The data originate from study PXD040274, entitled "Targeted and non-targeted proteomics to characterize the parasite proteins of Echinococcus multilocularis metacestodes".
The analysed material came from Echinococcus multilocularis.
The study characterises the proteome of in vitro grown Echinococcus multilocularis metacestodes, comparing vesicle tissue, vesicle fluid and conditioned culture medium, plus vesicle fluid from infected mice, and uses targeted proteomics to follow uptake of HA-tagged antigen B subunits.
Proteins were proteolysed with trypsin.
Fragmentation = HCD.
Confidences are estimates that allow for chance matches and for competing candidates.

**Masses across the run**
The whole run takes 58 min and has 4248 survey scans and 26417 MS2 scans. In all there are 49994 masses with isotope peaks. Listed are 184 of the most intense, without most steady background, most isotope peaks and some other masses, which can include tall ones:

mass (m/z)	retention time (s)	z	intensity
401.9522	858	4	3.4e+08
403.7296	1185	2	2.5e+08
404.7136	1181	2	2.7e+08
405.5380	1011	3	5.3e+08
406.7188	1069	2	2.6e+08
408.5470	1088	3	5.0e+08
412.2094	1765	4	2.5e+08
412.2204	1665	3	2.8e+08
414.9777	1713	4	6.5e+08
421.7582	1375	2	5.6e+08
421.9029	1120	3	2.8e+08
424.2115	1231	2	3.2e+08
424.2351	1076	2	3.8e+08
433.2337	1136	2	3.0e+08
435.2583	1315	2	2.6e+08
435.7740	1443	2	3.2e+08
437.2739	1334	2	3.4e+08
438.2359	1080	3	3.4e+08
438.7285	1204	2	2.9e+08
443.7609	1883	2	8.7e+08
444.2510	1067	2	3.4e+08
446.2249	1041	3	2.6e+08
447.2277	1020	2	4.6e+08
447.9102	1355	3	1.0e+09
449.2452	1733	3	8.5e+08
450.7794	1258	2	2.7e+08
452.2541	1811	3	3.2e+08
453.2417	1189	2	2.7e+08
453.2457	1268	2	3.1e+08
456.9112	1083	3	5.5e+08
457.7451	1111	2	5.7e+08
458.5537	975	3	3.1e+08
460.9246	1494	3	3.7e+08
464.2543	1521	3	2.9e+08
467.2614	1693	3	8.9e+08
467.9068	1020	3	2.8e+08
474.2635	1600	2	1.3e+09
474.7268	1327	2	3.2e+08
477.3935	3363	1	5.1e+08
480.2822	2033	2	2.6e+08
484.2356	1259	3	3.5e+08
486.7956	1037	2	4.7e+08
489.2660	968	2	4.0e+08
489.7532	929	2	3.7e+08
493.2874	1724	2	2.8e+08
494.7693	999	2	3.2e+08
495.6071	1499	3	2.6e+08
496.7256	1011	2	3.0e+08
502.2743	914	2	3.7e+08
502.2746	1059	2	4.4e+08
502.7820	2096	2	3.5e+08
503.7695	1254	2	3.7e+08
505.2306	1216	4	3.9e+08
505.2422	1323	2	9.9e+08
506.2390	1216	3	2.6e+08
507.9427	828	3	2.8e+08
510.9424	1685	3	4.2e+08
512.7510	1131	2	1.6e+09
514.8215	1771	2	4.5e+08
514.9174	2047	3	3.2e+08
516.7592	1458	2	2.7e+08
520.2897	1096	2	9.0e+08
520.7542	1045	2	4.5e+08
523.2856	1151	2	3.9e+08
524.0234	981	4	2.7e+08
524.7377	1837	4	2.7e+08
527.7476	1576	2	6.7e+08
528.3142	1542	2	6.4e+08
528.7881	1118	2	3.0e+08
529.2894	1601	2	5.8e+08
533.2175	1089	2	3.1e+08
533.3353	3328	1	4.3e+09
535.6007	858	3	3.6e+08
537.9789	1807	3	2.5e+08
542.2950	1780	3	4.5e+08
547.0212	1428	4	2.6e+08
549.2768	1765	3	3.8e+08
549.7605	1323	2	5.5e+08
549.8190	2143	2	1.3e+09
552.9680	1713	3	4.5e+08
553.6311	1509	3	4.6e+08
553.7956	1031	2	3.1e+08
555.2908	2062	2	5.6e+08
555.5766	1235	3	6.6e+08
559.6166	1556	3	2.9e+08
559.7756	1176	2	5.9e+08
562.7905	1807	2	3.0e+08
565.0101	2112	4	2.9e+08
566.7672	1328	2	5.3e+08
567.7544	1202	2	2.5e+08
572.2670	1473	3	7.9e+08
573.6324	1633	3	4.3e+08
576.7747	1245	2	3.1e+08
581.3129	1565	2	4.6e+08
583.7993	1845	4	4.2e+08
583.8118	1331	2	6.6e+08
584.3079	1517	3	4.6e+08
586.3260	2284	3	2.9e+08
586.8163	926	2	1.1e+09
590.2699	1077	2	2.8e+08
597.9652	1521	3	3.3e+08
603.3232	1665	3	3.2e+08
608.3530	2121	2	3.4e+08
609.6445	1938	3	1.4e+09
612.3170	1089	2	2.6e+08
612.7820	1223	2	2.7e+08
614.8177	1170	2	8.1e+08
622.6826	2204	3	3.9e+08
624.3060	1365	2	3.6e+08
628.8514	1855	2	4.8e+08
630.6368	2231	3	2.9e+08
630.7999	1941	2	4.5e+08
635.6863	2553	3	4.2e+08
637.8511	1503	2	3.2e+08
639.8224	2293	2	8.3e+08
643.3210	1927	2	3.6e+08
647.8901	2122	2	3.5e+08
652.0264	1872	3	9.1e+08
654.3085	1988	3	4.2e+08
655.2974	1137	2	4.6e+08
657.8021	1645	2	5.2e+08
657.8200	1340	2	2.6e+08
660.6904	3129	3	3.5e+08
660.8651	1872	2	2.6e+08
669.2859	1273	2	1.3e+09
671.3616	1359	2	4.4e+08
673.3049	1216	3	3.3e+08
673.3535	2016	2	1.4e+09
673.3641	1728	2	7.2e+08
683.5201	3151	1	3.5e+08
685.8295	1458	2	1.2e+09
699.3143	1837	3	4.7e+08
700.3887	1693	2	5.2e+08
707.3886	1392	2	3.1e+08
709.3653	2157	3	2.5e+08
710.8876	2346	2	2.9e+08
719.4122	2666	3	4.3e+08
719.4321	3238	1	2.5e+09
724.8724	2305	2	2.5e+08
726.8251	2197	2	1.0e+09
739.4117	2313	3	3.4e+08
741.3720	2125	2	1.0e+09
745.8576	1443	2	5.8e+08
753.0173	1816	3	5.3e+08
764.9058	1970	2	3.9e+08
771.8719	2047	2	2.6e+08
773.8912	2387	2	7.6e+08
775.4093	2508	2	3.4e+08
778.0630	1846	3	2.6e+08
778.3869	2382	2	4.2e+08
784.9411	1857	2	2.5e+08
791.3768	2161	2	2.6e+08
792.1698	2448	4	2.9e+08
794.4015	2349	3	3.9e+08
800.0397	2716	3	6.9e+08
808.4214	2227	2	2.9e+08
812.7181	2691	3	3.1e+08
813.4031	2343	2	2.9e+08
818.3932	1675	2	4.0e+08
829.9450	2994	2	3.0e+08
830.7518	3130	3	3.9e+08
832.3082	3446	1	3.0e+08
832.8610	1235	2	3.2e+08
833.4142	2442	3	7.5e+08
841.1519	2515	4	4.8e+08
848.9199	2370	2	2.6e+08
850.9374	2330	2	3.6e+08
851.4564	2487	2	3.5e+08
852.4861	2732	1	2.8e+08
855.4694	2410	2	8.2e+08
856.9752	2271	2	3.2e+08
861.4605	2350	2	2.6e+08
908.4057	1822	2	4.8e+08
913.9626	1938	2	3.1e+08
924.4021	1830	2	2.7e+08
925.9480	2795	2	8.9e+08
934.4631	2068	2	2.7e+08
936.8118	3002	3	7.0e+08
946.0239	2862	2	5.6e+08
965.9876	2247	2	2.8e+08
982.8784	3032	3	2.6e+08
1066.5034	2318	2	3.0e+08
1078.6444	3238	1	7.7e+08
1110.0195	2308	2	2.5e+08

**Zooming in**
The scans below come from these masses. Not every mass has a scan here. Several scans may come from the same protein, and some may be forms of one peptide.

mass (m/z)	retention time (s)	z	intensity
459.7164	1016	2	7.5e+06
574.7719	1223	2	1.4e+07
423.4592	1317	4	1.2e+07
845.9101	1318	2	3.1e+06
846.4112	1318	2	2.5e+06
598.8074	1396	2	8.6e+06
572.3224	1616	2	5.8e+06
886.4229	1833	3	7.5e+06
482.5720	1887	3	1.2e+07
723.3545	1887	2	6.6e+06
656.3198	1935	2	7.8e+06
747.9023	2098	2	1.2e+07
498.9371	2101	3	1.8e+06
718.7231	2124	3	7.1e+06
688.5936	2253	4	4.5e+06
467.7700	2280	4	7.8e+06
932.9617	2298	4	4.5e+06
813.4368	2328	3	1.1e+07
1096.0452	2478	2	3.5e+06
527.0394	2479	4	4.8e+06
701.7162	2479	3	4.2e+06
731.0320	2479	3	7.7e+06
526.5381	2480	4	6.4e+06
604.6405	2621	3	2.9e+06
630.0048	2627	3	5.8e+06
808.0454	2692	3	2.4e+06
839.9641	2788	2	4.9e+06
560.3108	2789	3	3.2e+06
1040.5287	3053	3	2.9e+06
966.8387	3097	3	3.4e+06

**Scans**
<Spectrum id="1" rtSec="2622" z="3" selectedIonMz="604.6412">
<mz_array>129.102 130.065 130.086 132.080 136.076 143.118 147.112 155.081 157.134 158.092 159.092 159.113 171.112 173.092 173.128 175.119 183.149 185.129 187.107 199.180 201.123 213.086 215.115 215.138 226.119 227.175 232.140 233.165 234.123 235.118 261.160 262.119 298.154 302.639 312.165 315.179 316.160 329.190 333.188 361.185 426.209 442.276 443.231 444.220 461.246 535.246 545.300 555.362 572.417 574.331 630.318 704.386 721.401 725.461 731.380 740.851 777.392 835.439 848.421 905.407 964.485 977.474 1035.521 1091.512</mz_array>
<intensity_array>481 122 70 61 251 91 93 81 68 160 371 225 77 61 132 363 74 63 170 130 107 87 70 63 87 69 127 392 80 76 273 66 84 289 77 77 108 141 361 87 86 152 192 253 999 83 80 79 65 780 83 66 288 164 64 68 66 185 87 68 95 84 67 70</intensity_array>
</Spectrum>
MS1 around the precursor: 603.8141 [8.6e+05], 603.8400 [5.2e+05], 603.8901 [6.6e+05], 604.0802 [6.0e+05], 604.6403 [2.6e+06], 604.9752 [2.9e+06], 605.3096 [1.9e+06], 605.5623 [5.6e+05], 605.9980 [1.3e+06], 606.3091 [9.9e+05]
Top candidate: VSWKEFAENFLQTGR, 99%
Protein: Afg3 protein 2 (A0A068Y1V4)
Assigned peaks: 158.092: y1-NH3 | 159.092: imm W | 159.113: a2 | 175.119: y1 | 187.107: b2 | 215.115: y2-NH3 | 232.140: y2 | 234.123: internal-NF-CO | 262.119: internal-NF | 315.179: y3-H2O | 316.160: y3-NH3 | 333.188: y3 | 443.231: y4-H2O | 444.220: y4-NH3 | 461.246: y4 | 574.331: y5 | 630.318: b5 | 721.401: y6 | 777.392: b6 | 835.439: y7 | 848.421: b7 | 964.485: y8 | 977.474: b8 | 1035.521: y9 | 1091.512: b9
Apparently also in the isolation window: IFIPQEDHPHINFVGLLIGPR, 4+, precursor 603.84. Ions: 261.160: b2 | 329.190: y3 | 442.276: y4 | 555.362: y5 | 725.461: y7

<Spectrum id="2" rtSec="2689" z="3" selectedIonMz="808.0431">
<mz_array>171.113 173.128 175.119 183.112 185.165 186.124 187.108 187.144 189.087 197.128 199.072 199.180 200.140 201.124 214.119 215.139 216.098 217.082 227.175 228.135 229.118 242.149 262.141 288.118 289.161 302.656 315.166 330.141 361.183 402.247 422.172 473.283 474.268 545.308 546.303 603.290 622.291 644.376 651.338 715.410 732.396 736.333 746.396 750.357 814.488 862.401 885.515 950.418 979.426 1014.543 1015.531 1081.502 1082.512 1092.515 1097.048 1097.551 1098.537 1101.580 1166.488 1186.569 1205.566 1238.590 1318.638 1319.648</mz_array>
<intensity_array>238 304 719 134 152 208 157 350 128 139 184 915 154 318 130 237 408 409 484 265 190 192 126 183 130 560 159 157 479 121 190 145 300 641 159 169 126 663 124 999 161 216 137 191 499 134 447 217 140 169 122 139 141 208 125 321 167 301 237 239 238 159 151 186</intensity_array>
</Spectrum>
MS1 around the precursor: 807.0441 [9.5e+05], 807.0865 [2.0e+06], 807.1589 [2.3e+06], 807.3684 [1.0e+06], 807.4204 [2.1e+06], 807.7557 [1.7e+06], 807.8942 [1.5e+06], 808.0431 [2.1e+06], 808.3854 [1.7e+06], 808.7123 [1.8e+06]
Top candidate: DVYLHTQAQ[+0.9840]MLDEMC[+57.0215]LALGGR, 30% or DVYLHTQ[+0.9840]AQMLDEMC[+57.0215]LALGGR, 20% or something unlisted, 50%
Protein: Afg3 protein 2 (A0A068Y1V4), if the peptide is right
Assigned peaks for the first candidate: 175.119: y1 | 187.108: a2 | 289.161: y3 | 402.247: y4 | 473.283: y5 | 746.396: y7

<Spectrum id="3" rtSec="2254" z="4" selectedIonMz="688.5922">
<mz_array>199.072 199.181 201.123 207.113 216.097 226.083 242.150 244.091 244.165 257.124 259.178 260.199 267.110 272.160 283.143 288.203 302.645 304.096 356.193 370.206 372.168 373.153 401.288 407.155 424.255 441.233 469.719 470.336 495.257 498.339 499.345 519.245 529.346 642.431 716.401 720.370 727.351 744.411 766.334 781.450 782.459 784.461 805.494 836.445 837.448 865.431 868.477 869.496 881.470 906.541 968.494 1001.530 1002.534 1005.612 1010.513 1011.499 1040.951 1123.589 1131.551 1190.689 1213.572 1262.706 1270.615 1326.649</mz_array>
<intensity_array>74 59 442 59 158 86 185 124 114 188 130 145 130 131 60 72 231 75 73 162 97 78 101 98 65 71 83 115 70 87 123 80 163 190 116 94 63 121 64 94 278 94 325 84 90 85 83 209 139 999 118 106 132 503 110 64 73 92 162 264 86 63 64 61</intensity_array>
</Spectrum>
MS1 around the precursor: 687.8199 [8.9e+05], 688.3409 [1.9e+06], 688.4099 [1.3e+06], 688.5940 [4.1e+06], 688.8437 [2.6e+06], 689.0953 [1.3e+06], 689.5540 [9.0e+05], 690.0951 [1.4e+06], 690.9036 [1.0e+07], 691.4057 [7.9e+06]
Top candidate: TVAYHEAGHATVGWFLEHC[+57.0215]NPLLK picked at isotope +1, 90%
Protein: Afg3 protein 2 (A0A068Y1V4)
Assigned peaks: 201.123: b2 | 244.165: a3 | 260.199: y2 | 272.160: b3 | 441.233: y7++ | 470.336: y4 | 519.245: b10++ | 720.370: y11-NH3++ | 744.411: y6 | 881.470: y7 | 1010.513: y8 | 1123.589: y9

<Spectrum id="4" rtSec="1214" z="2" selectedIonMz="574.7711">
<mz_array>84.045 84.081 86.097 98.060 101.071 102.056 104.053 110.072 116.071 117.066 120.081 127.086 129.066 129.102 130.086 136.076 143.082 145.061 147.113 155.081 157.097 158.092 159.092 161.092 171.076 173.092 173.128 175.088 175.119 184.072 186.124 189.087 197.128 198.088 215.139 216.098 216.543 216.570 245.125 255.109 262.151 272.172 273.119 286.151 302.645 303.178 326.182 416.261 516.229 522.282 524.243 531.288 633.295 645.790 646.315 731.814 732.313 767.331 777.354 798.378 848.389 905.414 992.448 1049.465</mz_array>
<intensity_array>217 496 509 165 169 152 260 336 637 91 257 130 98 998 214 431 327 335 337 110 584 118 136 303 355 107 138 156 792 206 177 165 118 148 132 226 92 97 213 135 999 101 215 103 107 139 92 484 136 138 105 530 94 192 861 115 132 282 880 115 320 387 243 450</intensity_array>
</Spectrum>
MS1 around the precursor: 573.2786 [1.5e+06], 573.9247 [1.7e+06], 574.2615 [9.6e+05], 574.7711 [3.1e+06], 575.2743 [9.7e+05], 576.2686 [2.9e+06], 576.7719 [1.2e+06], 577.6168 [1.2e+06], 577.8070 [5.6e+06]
Top candidate: VGSGAMDDLQR, 99%
Protein: Afg3 protein 2 (A0A068Y1V4)
Assigned peaks: 84.045: imm Q-NH3 | 86.097: imm L/I | 101.071: imm Q | 104.053: imm M | 117.066: internal-GS-CO | 129.066: internal-GA | 129.102: a2 | 145.061: internal-GS | 157.097: b2 | 158.092: y1-NH3 | 175.119: y1 | 198.088: internal-SGA-H2O | 216.098: internal-SGA | 273.119: internal-GSGA | 286.151: y2-NH3 | 303.178: y2 | 416.261: y3 | 516.229: y10-H2O++ | 531.288: y4 | 646.315: y5 | 777.354: y6 | 848.389: y7 | 905.414: y8 | 992.448: y9 | 1049.465: y10

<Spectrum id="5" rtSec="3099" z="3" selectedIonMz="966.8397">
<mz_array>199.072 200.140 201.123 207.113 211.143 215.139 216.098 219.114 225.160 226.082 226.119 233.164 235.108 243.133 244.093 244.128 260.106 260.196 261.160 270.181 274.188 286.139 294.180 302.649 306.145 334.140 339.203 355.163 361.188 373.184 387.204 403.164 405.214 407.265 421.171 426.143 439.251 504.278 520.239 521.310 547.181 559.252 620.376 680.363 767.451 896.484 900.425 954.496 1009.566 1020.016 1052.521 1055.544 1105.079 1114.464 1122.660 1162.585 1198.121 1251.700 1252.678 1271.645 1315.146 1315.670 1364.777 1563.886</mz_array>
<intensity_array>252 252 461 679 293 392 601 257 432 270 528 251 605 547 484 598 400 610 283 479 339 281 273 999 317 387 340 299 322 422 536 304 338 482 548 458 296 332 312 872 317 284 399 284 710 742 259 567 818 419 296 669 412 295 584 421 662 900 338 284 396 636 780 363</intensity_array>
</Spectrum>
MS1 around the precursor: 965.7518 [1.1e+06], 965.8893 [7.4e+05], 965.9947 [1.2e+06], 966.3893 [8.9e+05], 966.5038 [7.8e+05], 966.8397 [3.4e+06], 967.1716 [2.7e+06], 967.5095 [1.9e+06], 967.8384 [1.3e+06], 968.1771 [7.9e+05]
Top candidate: IGVSFADVAGC[+57.0215]EEAKLEIIEFVNFLK, 99%
Protein: Afg3 protein 2 (A0A068Y1V4)
Assigned peaks: 200.140: internal-AK | 207.113: internal-SF-CO | 215.139: internal-LE-CO | 219.114: internal-FA | 226.119: internal-GVS-H2O | 235.108: internal-SF | 243.133: internal-LE | 244.128: internal-GVS | 260.196: y2 | 261.160: y4++ | 270.181: b3 | 286.139: internal-ADV | 306.145: internal-SFA | 334.140: internal-FAD | 339.203: b4-H2O | 361.188: internal-FVN | 405.214: internal-VSFA | 407.265: y3 | 421.171: internal-SFAD | 504.278: b5 | 521.310: y4 | 620.376: y5 | 767.451: y6 | 896.484: y7 | 1009.566: y8 | 1020.016: y17++ | 1055.544: y18++ | 1105.079: y19++ | 1122.660: y9 | 1162.585: y20++ | 1198.121: y21++ | 1251.700: y10 | 1271.645: y22++ | 1315.146: y23++ | 1364.777: y11 | 1563.886: y13

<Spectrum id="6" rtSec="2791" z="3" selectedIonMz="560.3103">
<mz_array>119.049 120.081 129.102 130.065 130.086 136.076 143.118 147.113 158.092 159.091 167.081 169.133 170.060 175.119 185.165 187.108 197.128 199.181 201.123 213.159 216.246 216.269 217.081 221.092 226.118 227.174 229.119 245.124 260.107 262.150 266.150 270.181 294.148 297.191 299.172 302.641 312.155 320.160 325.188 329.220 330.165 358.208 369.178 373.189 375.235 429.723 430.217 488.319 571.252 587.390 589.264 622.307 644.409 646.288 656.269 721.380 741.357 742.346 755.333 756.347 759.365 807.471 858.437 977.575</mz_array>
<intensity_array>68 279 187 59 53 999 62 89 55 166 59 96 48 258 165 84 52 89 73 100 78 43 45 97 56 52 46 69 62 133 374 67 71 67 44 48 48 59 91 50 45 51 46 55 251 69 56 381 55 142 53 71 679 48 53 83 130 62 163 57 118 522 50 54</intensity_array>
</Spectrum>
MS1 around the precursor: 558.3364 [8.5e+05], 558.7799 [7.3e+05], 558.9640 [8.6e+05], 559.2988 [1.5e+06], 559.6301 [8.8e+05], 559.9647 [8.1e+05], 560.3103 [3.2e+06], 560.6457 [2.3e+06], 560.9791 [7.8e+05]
Top candidate: QMISELGIYGVLLSR, 99%
Protein: Glutathione synthetase (EmuJ_000700600, A0A068YBB2)
Assigned peaks: 136.076: imm Y | 158.092: y1-NH3 | 175.119: y1 | 185.165: internal-VL-CO | 199.181: internal-LL-CO | 201.123: internal-IS | 213.159: internal-VL | 217.081: internal-SE | 221.092: internal-YG | 227.174: internal-LL | 245.124: y2-NH3 | 260.107: b2 | 262.150: y2 | 270.181: internal-GVL | 312.155: internal-ISE-H2O | 320.160: internal-YGV | 330.165: internal-ISE | 358.208: y3-NH3 | 373.189: b3 | 375.235: y3 | 488.319: y4 | 571.252: b5-H2O | 587.390: y5 | 589.264: b5 | 644.409: y6 | 741.357: b7-H2O | 742.346: b7-NH3 | 759.365: b7 | 807.471: y7 | 977.575: y9

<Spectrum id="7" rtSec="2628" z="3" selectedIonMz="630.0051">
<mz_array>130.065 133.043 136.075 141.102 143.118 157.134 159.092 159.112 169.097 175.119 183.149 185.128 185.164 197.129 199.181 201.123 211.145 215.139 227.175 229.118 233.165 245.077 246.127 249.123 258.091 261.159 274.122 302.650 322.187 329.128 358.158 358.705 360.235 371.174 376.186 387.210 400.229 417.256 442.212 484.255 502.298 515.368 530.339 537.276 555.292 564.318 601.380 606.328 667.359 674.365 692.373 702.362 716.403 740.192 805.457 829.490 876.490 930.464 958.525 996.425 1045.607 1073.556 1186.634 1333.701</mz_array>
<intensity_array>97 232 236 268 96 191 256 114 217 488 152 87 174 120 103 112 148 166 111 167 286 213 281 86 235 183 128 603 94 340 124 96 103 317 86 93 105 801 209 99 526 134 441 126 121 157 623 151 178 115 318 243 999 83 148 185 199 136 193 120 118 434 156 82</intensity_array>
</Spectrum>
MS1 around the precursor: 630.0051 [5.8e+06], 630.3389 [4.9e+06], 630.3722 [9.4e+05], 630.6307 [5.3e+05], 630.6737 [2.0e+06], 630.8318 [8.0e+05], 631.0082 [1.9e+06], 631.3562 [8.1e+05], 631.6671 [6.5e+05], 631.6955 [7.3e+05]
Top candidate: APC[+57.0215]ILFIDEIDAIGGKR, 99%
Protein: Afg3 protein 2 (A0A068Y1V4)
Assigned peaks: 133.043: imm C(cam) | 141.102: a2 | 157.134: internal-AI-CO | 169.097: b2 | 175.119: y1 | 185.128: internal-AI | 199.181: internal-IL-CO | 201.123: internal-ID-CO | 227.175: internal-IL | 229.118: internal-ID | 233.165: internal-LF-CO | 245.077: internal-DE | 246.127: internal-C[+57.0215]I-CO | 258.091: internal-PC[+57.0215] | 261.159: internal-LF | 274.122: internal-C[+57.0215]I | 329.128: b3 | 358.158: internal-IDE | 358.705: y7++ | 360.235: y3 | 371.174: internal-PC[+57.0215]I | 376.186: internal-FID | 400.229: y4-NH3 | 417.256: y4 | 442.212: b4 | 484.255: internal-PC[+57.0215]IL | 530.339: y5 | 537.276: y10++ | 555.292: b5 | 601.380: y6 | 606.328: y16+++ | 667.359: y12++ | 674.365: a6 | 702.362: b6 | 716.403: y7 | 829.490: y8 | 930.464: b8 | 958.525: y9 | 1073.556: y10 | 1186.634: y11 | 1333.701: y12

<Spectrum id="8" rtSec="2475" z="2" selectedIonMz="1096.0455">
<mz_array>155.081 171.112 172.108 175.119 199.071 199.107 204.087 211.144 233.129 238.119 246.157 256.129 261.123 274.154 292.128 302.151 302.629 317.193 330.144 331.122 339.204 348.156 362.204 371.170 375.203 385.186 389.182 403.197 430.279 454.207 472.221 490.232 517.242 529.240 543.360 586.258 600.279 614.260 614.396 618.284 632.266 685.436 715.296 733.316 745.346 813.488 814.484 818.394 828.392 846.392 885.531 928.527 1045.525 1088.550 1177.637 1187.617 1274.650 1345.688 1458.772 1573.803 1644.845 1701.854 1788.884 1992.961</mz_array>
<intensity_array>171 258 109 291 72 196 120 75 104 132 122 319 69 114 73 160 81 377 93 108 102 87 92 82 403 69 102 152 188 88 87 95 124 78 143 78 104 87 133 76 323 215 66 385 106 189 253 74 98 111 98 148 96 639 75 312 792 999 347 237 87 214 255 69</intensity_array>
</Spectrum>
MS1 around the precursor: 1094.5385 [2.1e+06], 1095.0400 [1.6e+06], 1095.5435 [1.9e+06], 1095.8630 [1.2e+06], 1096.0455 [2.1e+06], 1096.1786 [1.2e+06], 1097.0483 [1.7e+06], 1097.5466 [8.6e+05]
Top candidate: TPGFSGADIASVC[+57.0215]NEAALIAAR, 99%
Protein: Afg3 protein 2 (A0A068Y1V4)
Assigned peaks: 155.081: internal-PG | 171.112: a2 | 175.119: y1 | 199.107: b2 | 238.119: b3-H2O | 246.157: y2 | 256.129: b3 | 292.128: internal-GFS | 302.151: internal-PGF | 317.193: y3 | 331.122: internal-SGAD | 375.203: a4 | 385.186: b4-H2O | 389.182: internal-PGFS | 403.197: b4 | 430.279: y4 | 472.221: b5-H2O | 490.232: b5 | 517.242: internal-PGFSGA | 529.240: b6-H2O | 543.360: y5 | 600.279: b7-H2O | 614.396: y6 | 618.284: b7 | 685.436: y7 | 715.296: b8-H2O | 733.316: b8 | 814.484: y8 | 828.392: b9-H2O | 846.392: b9 | 928.527: y9 | 1045.525: y21++ | 1088.550: y10 | 1187.617: y11 | 1274.650: y12 | 1345.688: y13 | 1458.772: y14 | 1573.803: y15 | 1644.845: y16 | 1701.854: y17 | 1788.884: y18 | 1992.961: y20

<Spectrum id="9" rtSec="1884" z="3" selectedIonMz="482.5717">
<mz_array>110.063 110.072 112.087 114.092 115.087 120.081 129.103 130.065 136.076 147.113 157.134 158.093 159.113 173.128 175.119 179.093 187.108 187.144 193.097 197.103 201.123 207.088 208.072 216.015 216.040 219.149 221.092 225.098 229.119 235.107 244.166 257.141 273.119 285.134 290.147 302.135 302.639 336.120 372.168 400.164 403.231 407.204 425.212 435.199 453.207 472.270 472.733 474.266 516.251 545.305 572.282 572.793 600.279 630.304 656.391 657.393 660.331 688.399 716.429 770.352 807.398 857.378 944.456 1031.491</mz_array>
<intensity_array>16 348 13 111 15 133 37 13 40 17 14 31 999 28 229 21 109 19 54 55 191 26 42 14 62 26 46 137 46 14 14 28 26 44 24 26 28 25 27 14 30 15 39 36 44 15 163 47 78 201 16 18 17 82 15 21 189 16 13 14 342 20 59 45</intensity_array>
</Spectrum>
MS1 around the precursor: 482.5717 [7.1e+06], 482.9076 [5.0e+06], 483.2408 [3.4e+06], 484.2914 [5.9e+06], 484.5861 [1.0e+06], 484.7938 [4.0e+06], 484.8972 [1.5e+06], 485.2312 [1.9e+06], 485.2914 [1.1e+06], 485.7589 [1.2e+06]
Top candidate: SVDLSHFDAAIDR, 99%
Protein: Afg3 protein 2 (A0A068Y1V4)
Assigned peaks: 110.072: imm H | 112.087: imm R-NH3 | 120.081: imm F | 158.093: y1-NH3 | 159.113: a2 | 173.128: internal-LS-CO | 175.119: y1 | 187.108: b2 | 197.103: internal-SH-CO | 201.123: internal-LS | 207.088: internal-SH-H2O | 225.098: internal-SH | 229.119: internal-DL | 257.141: internal-HF-CO | 273.119: y2-NH3 | 285.134: internal-HF | 290.147: y2 | 302.135: b3 | 372.168: internal-SHF | 400.164: internal-HFD | 403.231: y3 | 453.207: internal-DLSH | 472.733: y8++ | 474.266: y4 | 516.251: y9++ | 545.305: y5 | 572.793: y10++ | 630.304: y11++ | 660.331: y6 | 807.398: y7 | 944.456: y8 | 1031.491: y9

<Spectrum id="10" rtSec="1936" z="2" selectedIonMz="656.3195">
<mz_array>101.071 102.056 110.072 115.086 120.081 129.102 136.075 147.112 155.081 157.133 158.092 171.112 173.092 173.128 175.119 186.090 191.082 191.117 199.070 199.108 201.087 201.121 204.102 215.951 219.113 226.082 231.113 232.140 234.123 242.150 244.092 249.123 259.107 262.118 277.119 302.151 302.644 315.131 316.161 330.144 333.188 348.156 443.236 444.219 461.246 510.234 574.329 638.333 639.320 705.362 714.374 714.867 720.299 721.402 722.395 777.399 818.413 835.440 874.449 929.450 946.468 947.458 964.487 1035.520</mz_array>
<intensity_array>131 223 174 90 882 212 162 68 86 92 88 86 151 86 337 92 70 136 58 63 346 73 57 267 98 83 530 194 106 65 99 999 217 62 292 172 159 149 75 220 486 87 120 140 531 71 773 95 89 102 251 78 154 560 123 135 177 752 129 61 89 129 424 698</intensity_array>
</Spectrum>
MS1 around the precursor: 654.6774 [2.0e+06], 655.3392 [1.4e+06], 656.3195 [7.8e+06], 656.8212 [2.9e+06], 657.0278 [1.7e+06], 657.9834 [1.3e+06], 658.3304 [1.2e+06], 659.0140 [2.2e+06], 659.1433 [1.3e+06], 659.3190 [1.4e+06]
Compared with scan 1, this peptide measures about 500.28 Da lighter. The peaks in common include that scan's y2, y3, y4, y5, y6, y7, y8 and y9. Moved by the same mass: that scan's b6 to 277.119 (b2 here).
Top candidate: EFAENFLQTGR, 99%
Protein: Afg3 protein 2 (A0A068Y1V4)
Assigned peaks: 101.071: imm Q | 102.056: a1 | 120.081: imm F | 158.092: y1-NH3 | 173.092: internal-AE-CO | 175.119: y1 | 191.117: internal-FA-CO | 201.087: internal-AE | 219.113: internal-FA | 226.082: internal-EN-H2O | 232.140: y2 | 234.123: internal-NF-CO | 242.150: internal-LQ | 244.092: internal-EN | 249.123: a2 | 259.107: b2-H2O | 262.118: internal-NF | 277.119: b2 | 315.131: internal-AEN | 316.161: y3-NH3 | 330.144: b3-H2O | 333.188: y3 | 348.156: b3 | 443.236: y4-H2O | 444.219: y4-NH3 | 461.246: y4 | 574.329: y5 | 720.299: b6-H2O | 721.402: y6 | 818.413: y7-NH3 | 835.440: y7 | 946.468: y8-H2O | 947.458: y8-NH3 | 964.487: y8 | 1035.520: y9

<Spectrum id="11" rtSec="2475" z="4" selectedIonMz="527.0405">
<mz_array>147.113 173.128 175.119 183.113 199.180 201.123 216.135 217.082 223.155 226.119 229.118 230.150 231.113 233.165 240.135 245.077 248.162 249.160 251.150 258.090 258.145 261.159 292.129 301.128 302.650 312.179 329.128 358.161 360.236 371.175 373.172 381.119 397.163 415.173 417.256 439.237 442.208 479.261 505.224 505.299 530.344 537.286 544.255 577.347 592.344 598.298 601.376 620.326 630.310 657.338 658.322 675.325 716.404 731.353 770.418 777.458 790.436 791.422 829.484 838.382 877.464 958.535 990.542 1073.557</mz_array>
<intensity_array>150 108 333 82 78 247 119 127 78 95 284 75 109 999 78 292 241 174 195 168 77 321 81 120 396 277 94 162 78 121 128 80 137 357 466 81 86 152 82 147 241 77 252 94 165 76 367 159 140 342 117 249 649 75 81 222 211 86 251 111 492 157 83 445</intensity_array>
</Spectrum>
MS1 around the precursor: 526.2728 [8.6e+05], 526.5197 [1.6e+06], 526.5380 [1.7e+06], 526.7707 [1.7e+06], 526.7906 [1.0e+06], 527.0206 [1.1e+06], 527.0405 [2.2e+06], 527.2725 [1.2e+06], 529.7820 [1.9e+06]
Top candidate: SKAPC[+57.0215]ILFIDEIDAIGGKR picked at isotope +2, 99%
Protein: Afg3 protein 2 (A0A068Y1V4)
Assigned peaks: 175.119: y1 | 216.135: b2 | 329.128: internal-APC[+57.0215] | 358.161: internal-IDE | 360.236: y3 | 371.175: internal-PC[+57.0215]I | 417.256: y4 | 442.208: internal-APC[+57.0215]I | 530.344: y5 | 537.286: y10++ | 544.255: b5 | 601.376: y6 | 657.338: b6 | 716.404: y7 | 770.418: b7 | 829.484: y8 | 958.535: y9 | 1073.557: y10

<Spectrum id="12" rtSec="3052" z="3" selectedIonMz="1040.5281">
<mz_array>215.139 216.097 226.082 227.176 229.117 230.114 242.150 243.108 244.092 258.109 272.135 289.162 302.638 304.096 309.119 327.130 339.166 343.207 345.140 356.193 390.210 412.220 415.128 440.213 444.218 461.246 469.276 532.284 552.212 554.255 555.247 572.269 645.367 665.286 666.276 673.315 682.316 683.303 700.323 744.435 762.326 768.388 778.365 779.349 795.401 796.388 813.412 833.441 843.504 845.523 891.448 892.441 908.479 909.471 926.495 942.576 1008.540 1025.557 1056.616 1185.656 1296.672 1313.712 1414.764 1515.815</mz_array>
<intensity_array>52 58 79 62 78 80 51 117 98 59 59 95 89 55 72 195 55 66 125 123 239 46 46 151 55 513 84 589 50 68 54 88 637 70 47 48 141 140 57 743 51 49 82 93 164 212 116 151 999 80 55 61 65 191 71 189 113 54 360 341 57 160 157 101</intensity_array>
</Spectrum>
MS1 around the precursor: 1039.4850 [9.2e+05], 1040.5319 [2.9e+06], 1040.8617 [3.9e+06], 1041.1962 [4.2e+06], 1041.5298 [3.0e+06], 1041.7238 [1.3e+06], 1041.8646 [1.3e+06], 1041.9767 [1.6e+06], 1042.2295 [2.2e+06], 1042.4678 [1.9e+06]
Top candidate: ENTLNQLLVEMDGFTTQENVVVLAATNR, 99%
Protein: Afg3 protein 2 (A0A068Y1V4)
Assigned peaks: 215.139: internal-TL | 216.097: a2 | 226.082: b2-H2O | 227.176: internal-LL | 229.117: internal-VE | 230.114: internal-TQ | 242.150: internal-QL | 243.108: internal-NQ | 244.092: b2 | 258.109: internal-QE | 272.135: y2-NH3 | 289.162: y2 | 304.096: internal-MDG | 327.130: b3-H2O | 345.140: b3 | 356.193: internal-LNQ | 390.210: y3 | 440.213: b4-H2O | 444.218: y4-NH3 | 461.246: y4 | 469.276: internal-LNQL | 532.284: y5 | 554.255: b5-H2O | 572.269: b5 | 645.367: y6 | 682.316: b6-H2O | 683.303: b6-NH3 | 700.323: b6 | 744.435: y7 | 795.401: b7-H2O | 796.388: b7-NH3 | 813.412: b7 | 843.504: y8 | 908.479: b8-H2O | 909.471: b8-NH3 | 926.495: b8 | 942.576: y9 | 1008.540: b9-NH3 | 1025.557: b9 | 1056.616: y10 | 1185.656: y11 | 1313.712: y12 | 1414.764: y13 | 1515.815: y14

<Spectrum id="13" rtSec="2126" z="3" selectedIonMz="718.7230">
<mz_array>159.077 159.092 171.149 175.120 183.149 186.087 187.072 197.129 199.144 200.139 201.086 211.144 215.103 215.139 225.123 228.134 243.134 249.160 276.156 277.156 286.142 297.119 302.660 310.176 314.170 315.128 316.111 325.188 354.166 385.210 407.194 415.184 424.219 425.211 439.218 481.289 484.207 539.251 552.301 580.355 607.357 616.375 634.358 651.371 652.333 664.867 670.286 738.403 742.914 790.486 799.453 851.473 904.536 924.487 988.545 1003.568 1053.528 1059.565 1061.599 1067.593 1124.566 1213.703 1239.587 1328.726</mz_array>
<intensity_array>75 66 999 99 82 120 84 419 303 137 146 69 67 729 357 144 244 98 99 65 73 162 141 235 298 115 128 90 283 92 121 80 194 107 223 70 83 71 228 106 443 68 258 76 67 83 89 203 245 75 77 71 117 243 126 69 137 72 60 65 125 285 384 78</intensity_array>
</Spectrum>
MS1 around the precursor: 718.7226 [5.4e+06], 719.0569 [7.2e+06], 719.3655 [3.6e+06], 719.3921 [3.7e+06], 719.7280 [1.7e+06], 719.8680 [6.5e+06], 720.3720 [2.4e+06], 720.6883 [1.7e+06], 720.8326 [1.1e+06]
Top candidate: ELEANLGVDPINRVPINYK, 99%
Protein: Afg3 protein 2 (A0A068Y1V4)
Assigned peaks: 215.139: a2 | 225.123: b2-H2O | 243.134: b2 | 297.119: internal-EAN-H2O | 310.176: y2 | 315.128: internal-EAN | 325.188: internal-PIN | 354.166: b3-H2O | 407.194: y3-NH3 | 424.219: y3 | 481.289: internal-PINR | 539.251: b5-H2O | 580.355: internal-PINRV | 607.357: y10++ | 634.358: y5 | 652.333: b6-H2O | 664.867: y11++ | 742.914: y13++ | 799.453: y14++ | 1003.568: y8 | 1213.703: y10 | 1328.726: y11
Apparently also in the isolation window: VVDAEWSVLYEK, 2+, precursor 719.37. Ions: 199.144: b2 | 276.156: y2 | 314.170: b3 | 385.210: b4 | 439.218: y3 | 552.301: y4 | 651.371: y5 | 738.403: y6 | 924.487: y7 | 1053.528: y8 | 1124.566: y9 | 1239.587: y10

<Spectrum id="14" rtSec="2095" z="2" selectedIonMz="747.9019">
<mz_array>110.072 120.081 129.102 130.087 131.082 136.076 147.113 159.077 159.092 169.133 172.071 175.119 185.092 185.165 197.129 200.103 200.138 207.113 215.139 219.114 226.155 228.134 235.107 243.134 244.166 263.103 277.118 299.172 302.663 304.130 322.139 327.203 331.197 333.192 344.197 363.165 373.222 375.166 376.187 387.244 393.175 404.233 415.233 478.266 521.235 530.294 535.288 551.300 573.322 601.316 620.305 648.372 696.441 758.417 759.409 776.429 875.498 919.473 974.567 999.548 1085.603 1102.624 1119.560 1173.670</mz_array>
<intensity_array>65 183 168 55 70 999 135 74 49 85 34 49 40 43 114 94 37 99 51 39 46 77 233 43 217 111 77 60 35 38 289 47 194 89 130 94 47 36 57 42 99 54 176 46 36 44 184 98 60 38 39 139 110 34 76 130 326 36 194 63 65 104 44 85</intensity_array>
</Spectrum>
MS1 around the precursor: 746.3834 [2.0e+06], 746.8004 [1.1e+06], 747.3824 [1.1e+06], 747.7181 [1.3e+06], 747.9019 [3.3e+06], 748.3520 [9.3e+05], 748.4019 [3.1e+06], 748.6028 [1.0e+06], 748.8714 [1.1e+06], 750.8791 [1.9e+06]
Top candidate: SAYAQVVQLGFSPK, 99%
Protein: Afg3 protein 2 (A0A068Y1V4)
Assigned peaks: 120.081: imm F | 129.102: y1-H2O | 130.087: y1-NH3 | 131.082: a2 | 136.076: imm Y | 147.113: y1 | 159.077: b2 | 185.092: internal-SP | 200.103: internal-AQ | 200.138: internal-QV-CO | 207.113: internal-AY-CO | 226.155: y2-H2O | 228.134: internal-QV | 235.107: internal-AY | 244.166: y2 | 299.172: internal-AQV | 304.130: b3-H2O | 322.139: b3 | 327.203: internal-QVV | 331.197: y3 | 363.165: internal-YAQ | 375.166: b4-H2O | 393.175: b4 | 478.266: y4 | 521.235: b5 | 535.288: y5 | 620.305: b6 | 648.372: y6 | 758.417: y7-H2O | 759.409: y7-NH3 | 776.429: y7 | 875.498: y8 | 974.567: y9 | 1085.603: y10-NH3 | 1102.624: y10 | 1173.670: y11

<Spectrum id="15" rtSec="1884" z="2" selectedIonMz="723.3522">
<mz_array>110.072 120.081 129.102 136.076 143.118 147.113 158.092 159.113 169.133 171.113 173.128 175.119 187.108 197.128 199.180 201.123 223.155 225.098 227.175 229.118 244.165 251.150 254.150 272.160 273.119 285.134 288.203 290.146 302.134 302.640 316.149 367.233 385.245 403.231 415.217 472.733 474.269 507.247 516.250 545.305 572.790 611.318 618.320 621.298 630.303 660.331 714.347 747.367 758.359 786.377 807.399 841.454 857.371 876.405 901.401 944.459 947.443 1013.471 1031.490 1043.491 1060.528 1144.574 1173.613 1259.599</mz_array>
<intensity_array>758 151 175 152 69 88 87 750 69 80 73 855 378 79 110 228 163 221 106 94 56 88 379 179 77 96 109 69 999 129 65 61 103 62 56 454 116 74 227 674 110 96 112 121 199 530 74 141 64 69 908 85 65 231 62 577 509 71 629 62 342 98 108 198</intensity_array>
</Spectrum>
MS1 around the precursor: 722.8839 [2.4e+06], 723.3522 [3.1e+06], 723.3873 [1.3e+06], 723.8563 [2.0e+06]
Same neutral mass as scan 9, at another charge and at about the same time. Recurring here: that scan's y6, y7, y8, y8++, y9, y9++, y10++ and y11++.
Top candidate: SVDLSHFDAAIDR, 99%
Protein: Afg3 protein 2 (A0A068Y1V4)
Assigned peaks: 110.072: imm H | 120.081: imm F | 158.092: y1-NH3 | 159.113: a2 | 173.128: internal-LS-CO | 175.119: y1 | 187.108: b2 | 201.123: internal-LS | 225.098: internal-SH | 229.118: internal-DL | 273.119: y2-NH3 | 285.134: internal-HF | 290.146: y2 | 302.134: b3 | 316.149: internal-DLS | 403.231: y3 | 415.217: b4 | 472.733: y8++ | 474.269: y4 | 507.247: y9-H2O++ | 516.250: y9++ | 545.305: y5 | 572.790: y10++ | 621.298: b6-H2O | 630.303: y11++ | 660.331: y6 | 714.347: prec-H2O++ | 786.377: b7 | 807.399: y7 | 901.401: b8 | 944.459: y8 | 1013.471: y9-H2O | 1031.490: y9 | 1144.574: y10 | 1259.599: y11
Apparently also in the isolation window: ASILLAEENSEIR, 2+, precursor 722.89. Ions: 272.160: b3 | 288.203: y2 | 385.245: b4 | 618.320: y5 | 747.367: y6 | 876.405: y7 | 947.443: y8 | 1060.528: y9 | 1173.613: y10

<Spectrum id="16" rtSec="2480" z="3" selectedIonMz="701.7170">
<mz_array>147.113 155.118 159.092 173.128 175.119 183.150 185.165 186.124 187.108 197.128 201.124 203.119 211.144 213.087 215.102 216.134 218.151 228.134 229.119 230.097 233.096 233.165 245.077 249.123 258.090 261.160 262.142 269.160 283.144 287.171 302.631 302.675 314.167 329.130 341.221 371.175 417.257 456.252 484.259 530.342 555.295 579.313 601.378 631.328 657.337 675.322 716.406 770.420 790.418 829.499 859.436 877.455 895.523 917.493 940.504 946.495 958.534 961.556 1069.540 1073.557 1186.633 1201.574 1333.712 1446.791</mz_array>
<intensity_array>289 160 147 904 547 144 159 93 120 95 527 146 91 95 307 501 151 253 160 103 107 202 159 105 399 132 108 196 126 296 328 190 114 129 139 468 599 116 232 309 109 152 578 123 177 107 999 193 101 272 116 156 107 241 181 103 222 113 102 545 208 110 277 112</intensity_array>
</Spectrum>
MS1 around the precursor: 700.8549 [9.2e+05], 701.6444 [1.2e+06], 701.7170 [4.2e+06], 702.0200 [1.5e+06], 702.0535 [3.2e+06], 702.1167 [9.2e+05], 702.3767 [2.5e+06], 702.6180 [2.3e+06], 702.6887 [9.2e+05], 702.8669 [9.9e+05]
Against scan 7, the neutral mass is about 215.14 Da heavier. The peaks in common include scan 7's y5, y6, y7, y8, y9, y10, y11 and y12. Moved by the same mass: scan 7's b4 to 657.337 (b6 here), b5 to 770.420 (b7 here), b6 to 917.493 (b8 here).
Top candidate: SKAPC[+57.0215]ILFIDEIDAIGGKR, 99%
Protein: Afg3 protein 2 (A0A068Y1V4)
Assigned peaks: 175.119: y1 | 186.124: internal-GK | 201.124: internal-ID-CO | 216.134: b2 | 228.134: internal-IGG | 229.119: internal-ID | 230.097: internal-PC[+57.0215]-CO | 233.165: internal-LF-CO | 245.077: internal-DE | 258.090: internal-PC[+57.0215] | 261.160: internal-LF | 269.160: b3-H2O | 287.171: b3 | 329.130: internal-APC[+57.0215] | 371.175: internal-PC[+57.0215]I | 417.257: y4 | 484.259: internal-PC[+57.0215]IL | 530.342: y5 | 601.378: y6 | 631.328: internal-PC[+57.0215]ILF | 657.337: b6 | 716.406: y7 | 770.420: b7 | 829.499: y8 | 917.493: b8 | 958.534: y9 | 1073.557: y10 | 1186.633: y11 | 1333.712: y12 | 1446.791: y13

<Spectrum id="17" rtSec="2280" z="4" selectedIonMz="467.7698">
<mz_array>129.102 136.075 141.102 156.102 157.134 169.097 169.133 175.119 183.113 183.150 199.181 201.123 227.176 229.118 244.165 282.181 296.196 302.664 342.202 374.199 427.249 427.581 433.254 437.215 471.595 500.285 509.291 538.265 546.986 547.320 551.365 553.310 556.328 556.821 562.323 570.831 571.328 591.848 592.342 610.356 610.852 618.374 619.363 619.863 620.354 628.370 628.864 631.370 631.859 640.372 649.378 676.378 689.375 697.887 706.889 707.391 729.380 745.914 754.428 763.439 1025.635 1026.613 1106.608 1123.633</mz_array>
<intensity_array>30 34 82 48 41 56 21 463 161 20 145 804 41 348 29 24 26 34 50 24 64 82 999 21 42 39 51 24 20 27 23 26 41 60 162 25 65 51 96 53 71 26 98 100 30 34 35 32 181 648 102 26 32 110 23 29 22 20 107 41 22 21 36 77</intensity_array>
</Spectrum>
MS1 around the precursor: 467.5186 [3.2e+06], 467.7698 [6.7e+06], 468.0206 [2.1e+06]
Top candidate: IDILDPALLRPGRFDR picked at isotope +1, 90%
Protein: Afg3 protein 2 (A0A068Y1V4)
Assigned peaks: 141.102: internal-PA-CO | 169.097: internal-PA | 175.119: y1 | 199.181: internal-IL-CO | 201.123: a2 | 227.176: internal-IL | 229.118: b2 | 282.181: internal-PAL | 342.202: b3 | 374.199: y6++ | 433.254: y11+++ | 437.215: y3 | 471.595: y12+++ | 509.291: y13+++ | 546.986: y14+++ | 547.320: y14+++ isotope | 551.365: internal-PALLR | 556.328: y9-H2O++ | 556.821: y9-NH3++ | 591.848: y10-H2O++ | 592.342: y10-NH3++ | 640.372: y11-H2O++ | 649.378: y11++ | 697.887: y12-H2O++ | 706.889: y12++ | 707.391: y12++ isotope | 729.380: y6-H2O | 754.428: y13-H2O++ | 763.439: y13++

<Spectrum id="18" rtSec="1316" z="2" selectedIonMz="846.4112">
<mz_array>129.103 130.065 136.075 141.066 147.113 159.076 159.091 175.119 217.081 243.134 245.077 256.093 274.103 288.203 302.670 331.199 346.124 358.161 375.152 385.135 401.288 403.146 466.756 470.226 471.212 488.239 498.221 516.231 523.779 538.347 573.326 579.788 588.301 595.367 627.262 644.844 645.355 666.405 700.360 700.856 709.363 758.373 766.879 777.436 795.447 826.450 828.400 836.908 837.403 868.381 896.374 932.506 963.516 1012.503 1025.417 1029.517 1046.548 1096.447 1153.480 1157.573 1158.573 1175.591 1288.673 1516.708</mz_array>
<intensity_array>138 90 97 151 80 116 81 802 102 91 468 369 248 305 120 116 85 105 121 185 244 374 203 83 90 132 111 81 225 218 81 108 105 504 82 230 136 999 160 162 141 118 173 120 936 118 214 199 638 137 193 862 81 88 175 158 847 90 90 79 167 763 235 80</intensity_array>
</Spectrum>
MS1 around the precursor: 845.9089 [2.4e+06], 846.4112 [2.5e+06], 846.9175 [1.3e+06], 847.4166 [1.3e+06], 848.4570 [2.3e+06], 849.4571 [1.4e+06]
Top candidate: GTDELENHEAGHLLR picked at isotope +1, 99%
Protein: Glutathione synthetase (EmuJ_000700600, A0A068YBB2)
Assigned peaks: 141.066: b2-H2O | 159.076: b2 | 175.119: y1 | 217.081: internal-TD | 243.134: internal-EL | 245.077: internal-DE | 256.093: b3-H2O | 274.103: b3 | 288.203: y2 | 346.124: internal-TDE | 358.161: internal-DEL | 375.152: a4 | 385.135: b4-H2O | 401.288: y3 | 403.146: b4 | 466.756: y8++ | 498.221: b5-H2O | 516.231: b5 | 523.779: y9++ | 538.347: y4 | 579.788: y10-NH3++ | 588.301: y10++ | 595.367: y5 | 627.262: b6-H2O | 644.844: y11++ | 666.405: y6 | 700.360: y12-H2O++ | 700.856: y12-NH3++ | 709.363: y12++ | 766.879: y13++ | 777.436: y7-H2O | 795.447: y7 | 836.908: prec-H2O++ | 837.403: prec-NH3++ | 868.381: a8 | 896.374: b8 | 932.506: y8 | 1025.417: b9 | 1029.517: y9-NH3 | 1046.548: y9 | 1096.447: b10 | 1153.480: b11 | 1157.573: y10-H2O | 1158.573: y10-NH3 | 1175.591: y10 | 1288.673: y11 | 1516.708: b14

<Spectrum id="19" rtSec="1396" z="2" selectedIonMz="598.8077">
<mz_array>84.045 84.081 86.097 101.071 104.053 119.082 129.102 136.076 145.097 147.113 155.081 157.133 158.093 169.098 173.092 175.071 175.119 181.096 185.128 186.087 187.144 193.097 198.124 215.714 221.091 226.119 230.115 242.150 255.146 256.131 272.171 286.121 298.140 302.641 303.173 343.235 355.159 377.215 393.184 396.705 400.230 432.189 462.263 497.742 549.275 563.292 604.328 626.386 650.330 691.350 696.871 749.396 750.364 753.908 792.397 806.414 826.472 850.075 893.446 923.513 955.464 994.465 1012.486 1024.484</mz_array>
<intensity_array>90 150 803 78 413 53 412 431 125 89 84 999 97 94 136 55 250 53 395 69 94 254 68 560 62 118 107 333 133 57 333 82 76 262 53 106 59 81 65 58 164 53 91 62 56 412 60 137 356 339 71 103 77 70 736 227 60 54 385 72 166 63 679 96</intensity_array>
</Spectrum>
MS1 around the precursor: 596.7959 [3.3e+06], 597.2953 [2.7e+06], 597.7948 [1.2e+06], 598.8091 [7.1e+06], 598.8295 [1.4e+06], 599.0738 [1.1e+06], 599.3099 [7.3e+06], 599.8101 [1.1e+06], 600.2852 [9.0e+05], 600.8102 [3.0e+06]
Top candidate: ALGYTQYQPR, 99%
Protein: Afg3 protein 2 (A0A068Y1V4)
Assigned peaks: 84.045: imm Q-NH3 | 86.097: imm L/I | 101.071: imm Q | 136.076: imm Y | 157.133: a2 | 158.093: y1-NH3 | 175.119: y1 | 185.128: b2 | 193.097: internal-GY-CO | 198.124: internal-QP-CO | 221.091: internal-GY | 226.119: internal-QP | 230.115: internal-TQ | 242.150: b3 | 255.146: y2-NH3 | 272.171: y2 | 396.705: y6++ | 400.230: y3 | 497.742: y8-H2O++ | 563.292: y4 | 691.350: y5 | 792.397: y6 | 955.464: y7 | 994.465: y8-H2O | 1012.486: y8

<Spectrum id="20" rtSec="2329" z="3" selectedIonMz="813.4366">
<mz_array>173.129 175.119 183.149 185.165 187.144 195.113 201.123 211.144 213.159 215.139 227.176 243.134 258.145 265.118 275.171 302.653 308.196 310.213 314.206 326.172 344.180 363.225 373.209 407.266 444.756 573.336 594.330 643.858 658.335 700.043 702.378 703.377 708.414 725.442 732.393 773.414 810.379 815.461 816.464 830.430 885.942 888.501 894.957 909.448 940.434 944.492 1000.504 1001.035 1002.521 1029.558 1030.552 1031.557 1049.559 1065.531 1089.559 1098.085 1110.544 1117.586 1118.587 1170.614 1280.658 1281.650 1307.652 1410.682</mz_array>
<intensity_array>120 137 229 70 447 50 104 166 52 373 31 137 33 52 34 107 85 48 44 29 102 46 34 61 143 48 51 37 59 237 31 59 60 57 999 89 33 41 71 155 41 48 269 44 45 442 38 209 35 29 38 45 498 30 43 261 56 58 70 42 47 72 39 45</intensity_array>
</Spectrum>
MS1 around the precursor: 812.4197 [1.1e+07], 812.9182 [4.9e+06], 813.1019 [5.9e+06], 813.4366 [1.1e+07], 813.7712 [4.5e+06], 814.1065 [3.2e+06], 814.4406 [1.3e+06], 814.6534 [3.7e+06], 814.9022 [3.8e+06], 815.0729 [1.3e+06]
Top candidate: LEPPIVENC[+57.0215]VVGIEYPSPLRR picked at isotope +1, 99%
Protein: Glutathione synthetase (EmuJ_000700600, A0A068YBB2)
Assigned peaks: 175.119: y1 | 183.149: internal-PI-CO | 185.165: internal-IV-CO | 195.113: internal-PP | 211.144: internal-PI | 213.159: internal-IV | 215.139: a2 | 243.134: b2 | 308.196: internal-PPI | 310.213: internal-PIV | 363.225: y6++ | 407.266: internal-PPIV | 444.756: y7++ | 594.330: y10++ | 700.043: y18+++ | 708.414: y6-NH3 | 725.442: y6 | 732.393: y19+++ | 773.414: y13++ | 830.430: y14++ | 888.501: y7 | 894.957: y15++ | 944.492: y16++ | 1001.035: y17++ | 1049.559: y18++ | 1098.085: y19++

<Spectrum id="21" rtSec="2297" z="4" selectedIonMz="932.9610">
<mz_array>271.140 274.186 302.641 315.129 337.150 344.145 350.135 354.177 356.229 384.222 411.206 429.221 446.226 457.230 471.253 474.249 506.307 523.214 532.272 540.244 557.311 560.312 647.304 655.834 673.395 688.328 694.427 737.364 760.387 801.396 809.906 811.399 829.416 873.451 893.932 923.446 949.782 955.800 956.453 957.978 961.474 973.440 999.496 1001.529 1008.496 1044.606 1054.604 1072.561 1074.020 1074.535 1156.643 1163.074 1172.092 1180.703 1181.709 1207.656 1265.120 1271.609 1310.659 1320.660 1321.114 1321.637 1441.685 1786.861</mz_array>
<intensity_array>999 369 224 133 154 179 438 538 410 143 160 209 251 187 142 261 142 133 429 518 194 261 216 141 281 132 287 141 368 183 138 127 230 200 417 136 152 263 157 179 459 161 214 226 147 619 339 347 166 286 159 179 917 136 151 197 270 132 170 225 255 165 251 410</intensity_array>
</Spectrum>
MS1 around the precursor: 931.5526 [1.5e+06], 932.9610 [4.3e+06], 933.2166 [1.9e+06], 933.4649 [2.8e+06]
Top candidate: VGNLSFDLPQQGEPVMTKPYSEHTAQIIDEEVR picked at isotope +1, 90%
Protein: Afg3 protein 2 (A0A068Y1V4)
Assigned peaks: 271.140: b3 | 274.186: y2 | 315.129: internal-QGE | 350.135: internal-SFD | 354.177: internal-PQQ | 356.229: a4 | 384.222: b4 | 471.253: b5 | 532.272: y4 | 540.244: internal-PQQGE | 557.311: internal-PVMTK | 647.304: y5 | 655.834: y11++ | 760.387: y6 | 829.416: b8-NH3 | 873.451: y7 | 893.932: y15++ | 957.978: y16++ | 961.474: y25+++ | 999.496: y17-H2O++ | 1001.529: y8 | 1008.496: y17++ | 1072.561: y9 | 1074.020: y18++ | 1163.074: y20-H2O++ | 1172.092: y20++ | 1265.120: y22++ | 1310.659: y11 | 1320.660: y23-NH3++ | 1441.685: y25++ | 1786.861: y15

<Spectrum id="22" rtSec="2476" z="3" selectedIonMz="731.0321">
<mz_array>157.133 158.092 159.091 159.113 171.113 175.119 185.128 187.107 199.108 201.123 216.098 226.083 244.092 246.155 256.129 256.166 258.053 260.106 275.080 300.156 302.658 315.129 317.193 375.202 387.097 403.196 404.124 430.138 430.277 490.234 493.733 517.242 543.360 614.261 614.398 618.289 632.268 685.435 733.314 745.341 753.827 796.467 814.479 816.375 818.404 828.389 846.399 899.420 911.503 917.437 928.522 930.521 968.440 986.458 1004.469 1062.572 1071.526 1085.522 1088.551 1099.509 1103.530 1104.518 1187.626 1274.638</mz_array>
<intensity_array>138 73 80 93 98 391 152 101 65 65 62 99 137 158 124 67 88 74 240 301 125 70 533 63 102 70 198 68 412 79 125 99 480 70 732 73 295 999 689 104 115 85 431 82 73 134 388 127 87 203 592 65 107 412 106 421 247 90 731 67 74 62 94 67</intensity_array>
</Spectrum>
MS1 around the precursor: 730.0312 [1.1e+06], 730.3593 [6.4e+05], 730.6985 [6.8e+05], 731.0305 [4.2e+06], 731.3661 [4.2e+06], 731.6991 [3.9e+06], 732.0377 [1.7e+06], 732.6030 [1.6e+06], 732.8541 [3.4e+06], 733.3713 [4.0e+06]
Same neutral mass as scan 8, in a different charge state and at about the same time. Recurring here: that scan's y4, y5, y6, y7, y8, y9, y10 and y11.
Top candidate: TPGFSGADIASVC[+57.0215]NEAALIAAR, 99%
Protein: Afg3 protein 2 (A0A068Y1V4)
Assigned peaks: 157.133: internal-IA-CO | 158.092: y1-NH3 | 159.113: internal-SV-CO | 171.113: a2 | 175.119: y1 | 185.128: internal-IA | 187.107: internal-SV | 199.108: b2 | 216.098: internal-SGA | 226.083: internal-NE-H2O | 244.092: internal-NE | 246.155: y2 | 256.129: b3 | 256.166: internal-AAL | 260.106: internal-VC[+57.0215] | 275.080: internal-C[+57.0215]N | 300.156: internal-ADI | 315.129: internal-NEA | 317.193: y3 | 375.202: a4 | 403.196: b4 | 404.124: internal-C[+57.0215]NE | 430.277: y4 | 490.234: b5 | 517.242: internal-PGFSGA | 543.360: y5 | 614.398: y6 | 618.289: b7 | 685.435: y7 | 733.314: b8 | 796.467: y8-H2O | 814.479: y8 | 818.404: a9 | 828.389: b9-H2O | 846.399: b9 | 899.420: b10-H2O | 917.437: b10 | 928.522: y9 | 986.458: b11-H2O | 1004.469: b11 | 1071.526: y10-NH3 | 1085.522: b12-H2O | 1088.551: y10 | 1103.530: b12 | 1187.626: y11

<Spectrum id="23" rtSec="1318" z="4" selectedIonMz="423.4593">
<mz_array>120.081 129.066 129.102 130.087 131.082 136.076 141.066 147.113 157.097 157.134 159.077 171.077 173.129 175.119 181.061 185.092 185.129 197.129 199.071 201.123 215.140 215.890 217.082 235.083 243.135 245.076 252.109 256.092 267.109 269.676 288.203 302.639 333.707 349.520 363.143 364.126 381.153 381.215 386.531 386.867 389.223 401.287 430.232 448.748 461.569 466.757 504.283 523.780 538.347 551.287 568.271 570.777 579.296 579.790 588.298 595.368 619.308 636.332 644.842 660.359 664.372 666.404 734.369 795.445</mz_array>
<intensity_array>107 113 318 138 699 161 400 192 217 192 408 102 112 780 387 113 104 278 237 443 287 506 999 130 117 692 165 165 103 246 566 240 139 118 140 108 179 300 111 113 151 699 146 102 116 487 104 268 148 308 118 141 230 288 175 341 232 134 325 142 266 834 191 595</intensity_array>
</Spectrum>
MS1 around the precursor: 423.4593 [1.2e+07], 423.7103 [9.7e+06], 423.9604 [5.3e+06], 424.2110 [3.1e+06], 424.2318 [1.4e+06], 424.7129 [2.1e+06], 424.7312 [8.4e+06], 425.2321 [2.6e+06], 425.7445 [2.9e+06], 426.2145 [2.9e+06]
Top candidate: GTDELENHEAGHLLR, 99%
Protein: Glutathione synthetase (EmuJ_000700600, A0A068YBB2)
Assigned peaks: 129.066: internal-AG | 131.082: a2 | 141.066: b2-H2O | 159.077: b2 | 175.119: y1 | 199.071: internal-TD-H2O | 215.140: internal-EL-CO | 217.082: internal-TD | 243.135: internal-EL | 245.076: internal-DE | 252.109: internal-NH | 256.092: b3-H2O | 267.109: internal-HE | 269.676: y4++ | 288.203: y2 | 333.707: y6++ | 349.520: y9+++ | 363.143: internal-ENH-H2O | 381.153: internal-ENH | 389.223: y7-H2O++ | 401.287: y3 | 430.232: y11+++ | 466.757: y8++ | 523.780: y9++ | 538.347: y4 | 579.296: y10-H2O++ | 579.790: y10-NH3++ | 588.298: y10++ | 595.368: y5 | 636.332: y11-NH3++ | 644.842: y11++ | 666.404: y6 | 795.445: y7

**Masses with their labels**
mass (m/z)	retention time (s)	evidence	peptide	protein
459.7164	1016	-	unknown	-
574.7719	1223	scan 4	VGSGAMDDLQR	Afg3 protein 2 (A0A068Y1V4)
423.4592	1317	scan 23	GTDELENHEAGHLLR	Glutathione synthetase (A0A068YBB2)
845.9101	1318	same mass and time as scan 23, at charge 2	GTDELENHEAGHLLR	Glutathione synthetase (A0A068YBB2)
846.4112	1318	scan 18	GTDELENHEAGHLLR picked at isotope +1	Glutathione synthetase (A0A068YBB2)
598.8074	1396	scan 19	ALGYTQYQPR	Afg3 protein 2 (A0A068Y1V4)
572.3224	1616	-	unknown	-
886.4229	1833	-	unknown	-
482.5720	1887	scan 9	SVDLSHFDAAIDR	Afg3 protein 2 (A0A068Y1V4)
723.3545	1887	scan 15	SVDLSHFDAAIDR	Afg3 protein 2 (A0A068Y1V4)
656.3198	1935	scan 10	EFAENFLQTGR	Afg3 protein 2 (A0A068Y1V4)
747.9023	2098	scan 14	SAYAQVVQLGFSPK	Afg3 protein 2 (A0A068Y1V4)
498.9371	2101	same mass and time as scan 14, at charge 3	SAYAQVVQLGFSPK	Afg3 protein 2 (A0A068Y1V4)
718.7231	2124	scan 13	ELEANLGVDPINRVPINYK	Afg3 protein 2 (A0A068Y1V4)
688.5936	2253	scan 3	TVAYHEAGHATVGWFLEHC[+57.0215]NPLLK picked at isotope +1	Afg3 protein 2 (A0A068Y1V4)
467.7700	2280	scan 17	IDILDPALLRPGRFDR picked at isotope +1	Afg3 protein 2 (A0A068Y1V4)
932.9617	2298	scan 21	VGNLSFDLPQQGEPVMTKPYSEHTAQIIDEEVR picked at isotope +1	Afg3 protein 2 (A0A068Y1V4)
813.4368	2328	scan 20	LEPPIVENC[+57.0215]VVGIEYPSPLRR picked at isotope +1	Glutathione synthetase (A0A068YBB2)
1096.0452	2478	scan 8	TPGFSGADIASVC[+57.0215]NEAALIAAR	Afg3 protein 2 (A0A068Y1V4)
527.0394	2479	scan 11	SKAPC[+57.0215]ILFIDEIDAIGGKR picked at isotope +2	Afg3 protein 2 (A0A068Y1V4)
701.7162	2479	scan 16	SKAPC[+57.0215]ILFIDEIDAIGGKR	Afg3 protein 2 (A0A068Y1V4)
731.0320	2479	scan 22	TPGFSGADIASVC[+57.0215]NEAALIAAR	Afg3 protein 2 (A0A068Y1V4)
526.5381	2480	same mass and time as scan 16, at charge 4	SKAPC[+57.0215]ILFIDEIDAIGGKR	Afg3 protein 2 (A0A068Y1V4)
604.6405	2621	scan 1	VSWKEFAENFLQTGR	Afg3 protein 2 (A0A068Y1V4)
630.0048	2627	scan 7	APC[+57.0215]ILFIDEIDAIGGKR	Afg3 protein 2 (A0A068Y1V4)
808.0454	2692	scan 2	DVYLHTQAQ[+0.9840]MLDEMC[+57.0215]LALGGR (only a guess)	Afg3 protein 2 (A0A068Y1V4), if the peptide is right
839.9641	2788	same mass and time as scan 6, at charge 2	QMISELGIYGVLLSR	Glutathione synthetase (A0A068YBB2)
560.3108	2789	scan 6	QMISELGIYGVLLSR	Glutathione synthetase (A0A068YBB2)
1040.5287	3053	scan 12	ENTLNQLLVEMDGFTTQENVVVLAATNR	Afg3 protein 2 (A0A068Y1V4)
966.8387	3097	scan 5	IGVSFADVAGC[+57.0215]EEAKLEIIEFVNFLK	Afg3 protein 2 (A0A068Y1V4)

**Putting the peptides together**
- Scans 1, 3, 4, 5, 7, 8, 9, 10, 11, 12, 13, 14, 15, 16, 17, 19, 21 and 22: 15 peptides of Afg3 protein 2 (A0A068Y1V4). These scans cover residues 123-137, 204-222, 280-305, 375-393, 404-447, 487-508, 513-525, 544-567, 576-585, 616-626 and 630-676 of its 762 residues. Scan 2 may belong here too.
- Scans 6, 18, 20 and 23: 3 peptides of Glutathione synthetase (EmuJ_000700600, A0A068YBB2). These scans cover residues 421-471 of its 513 residues.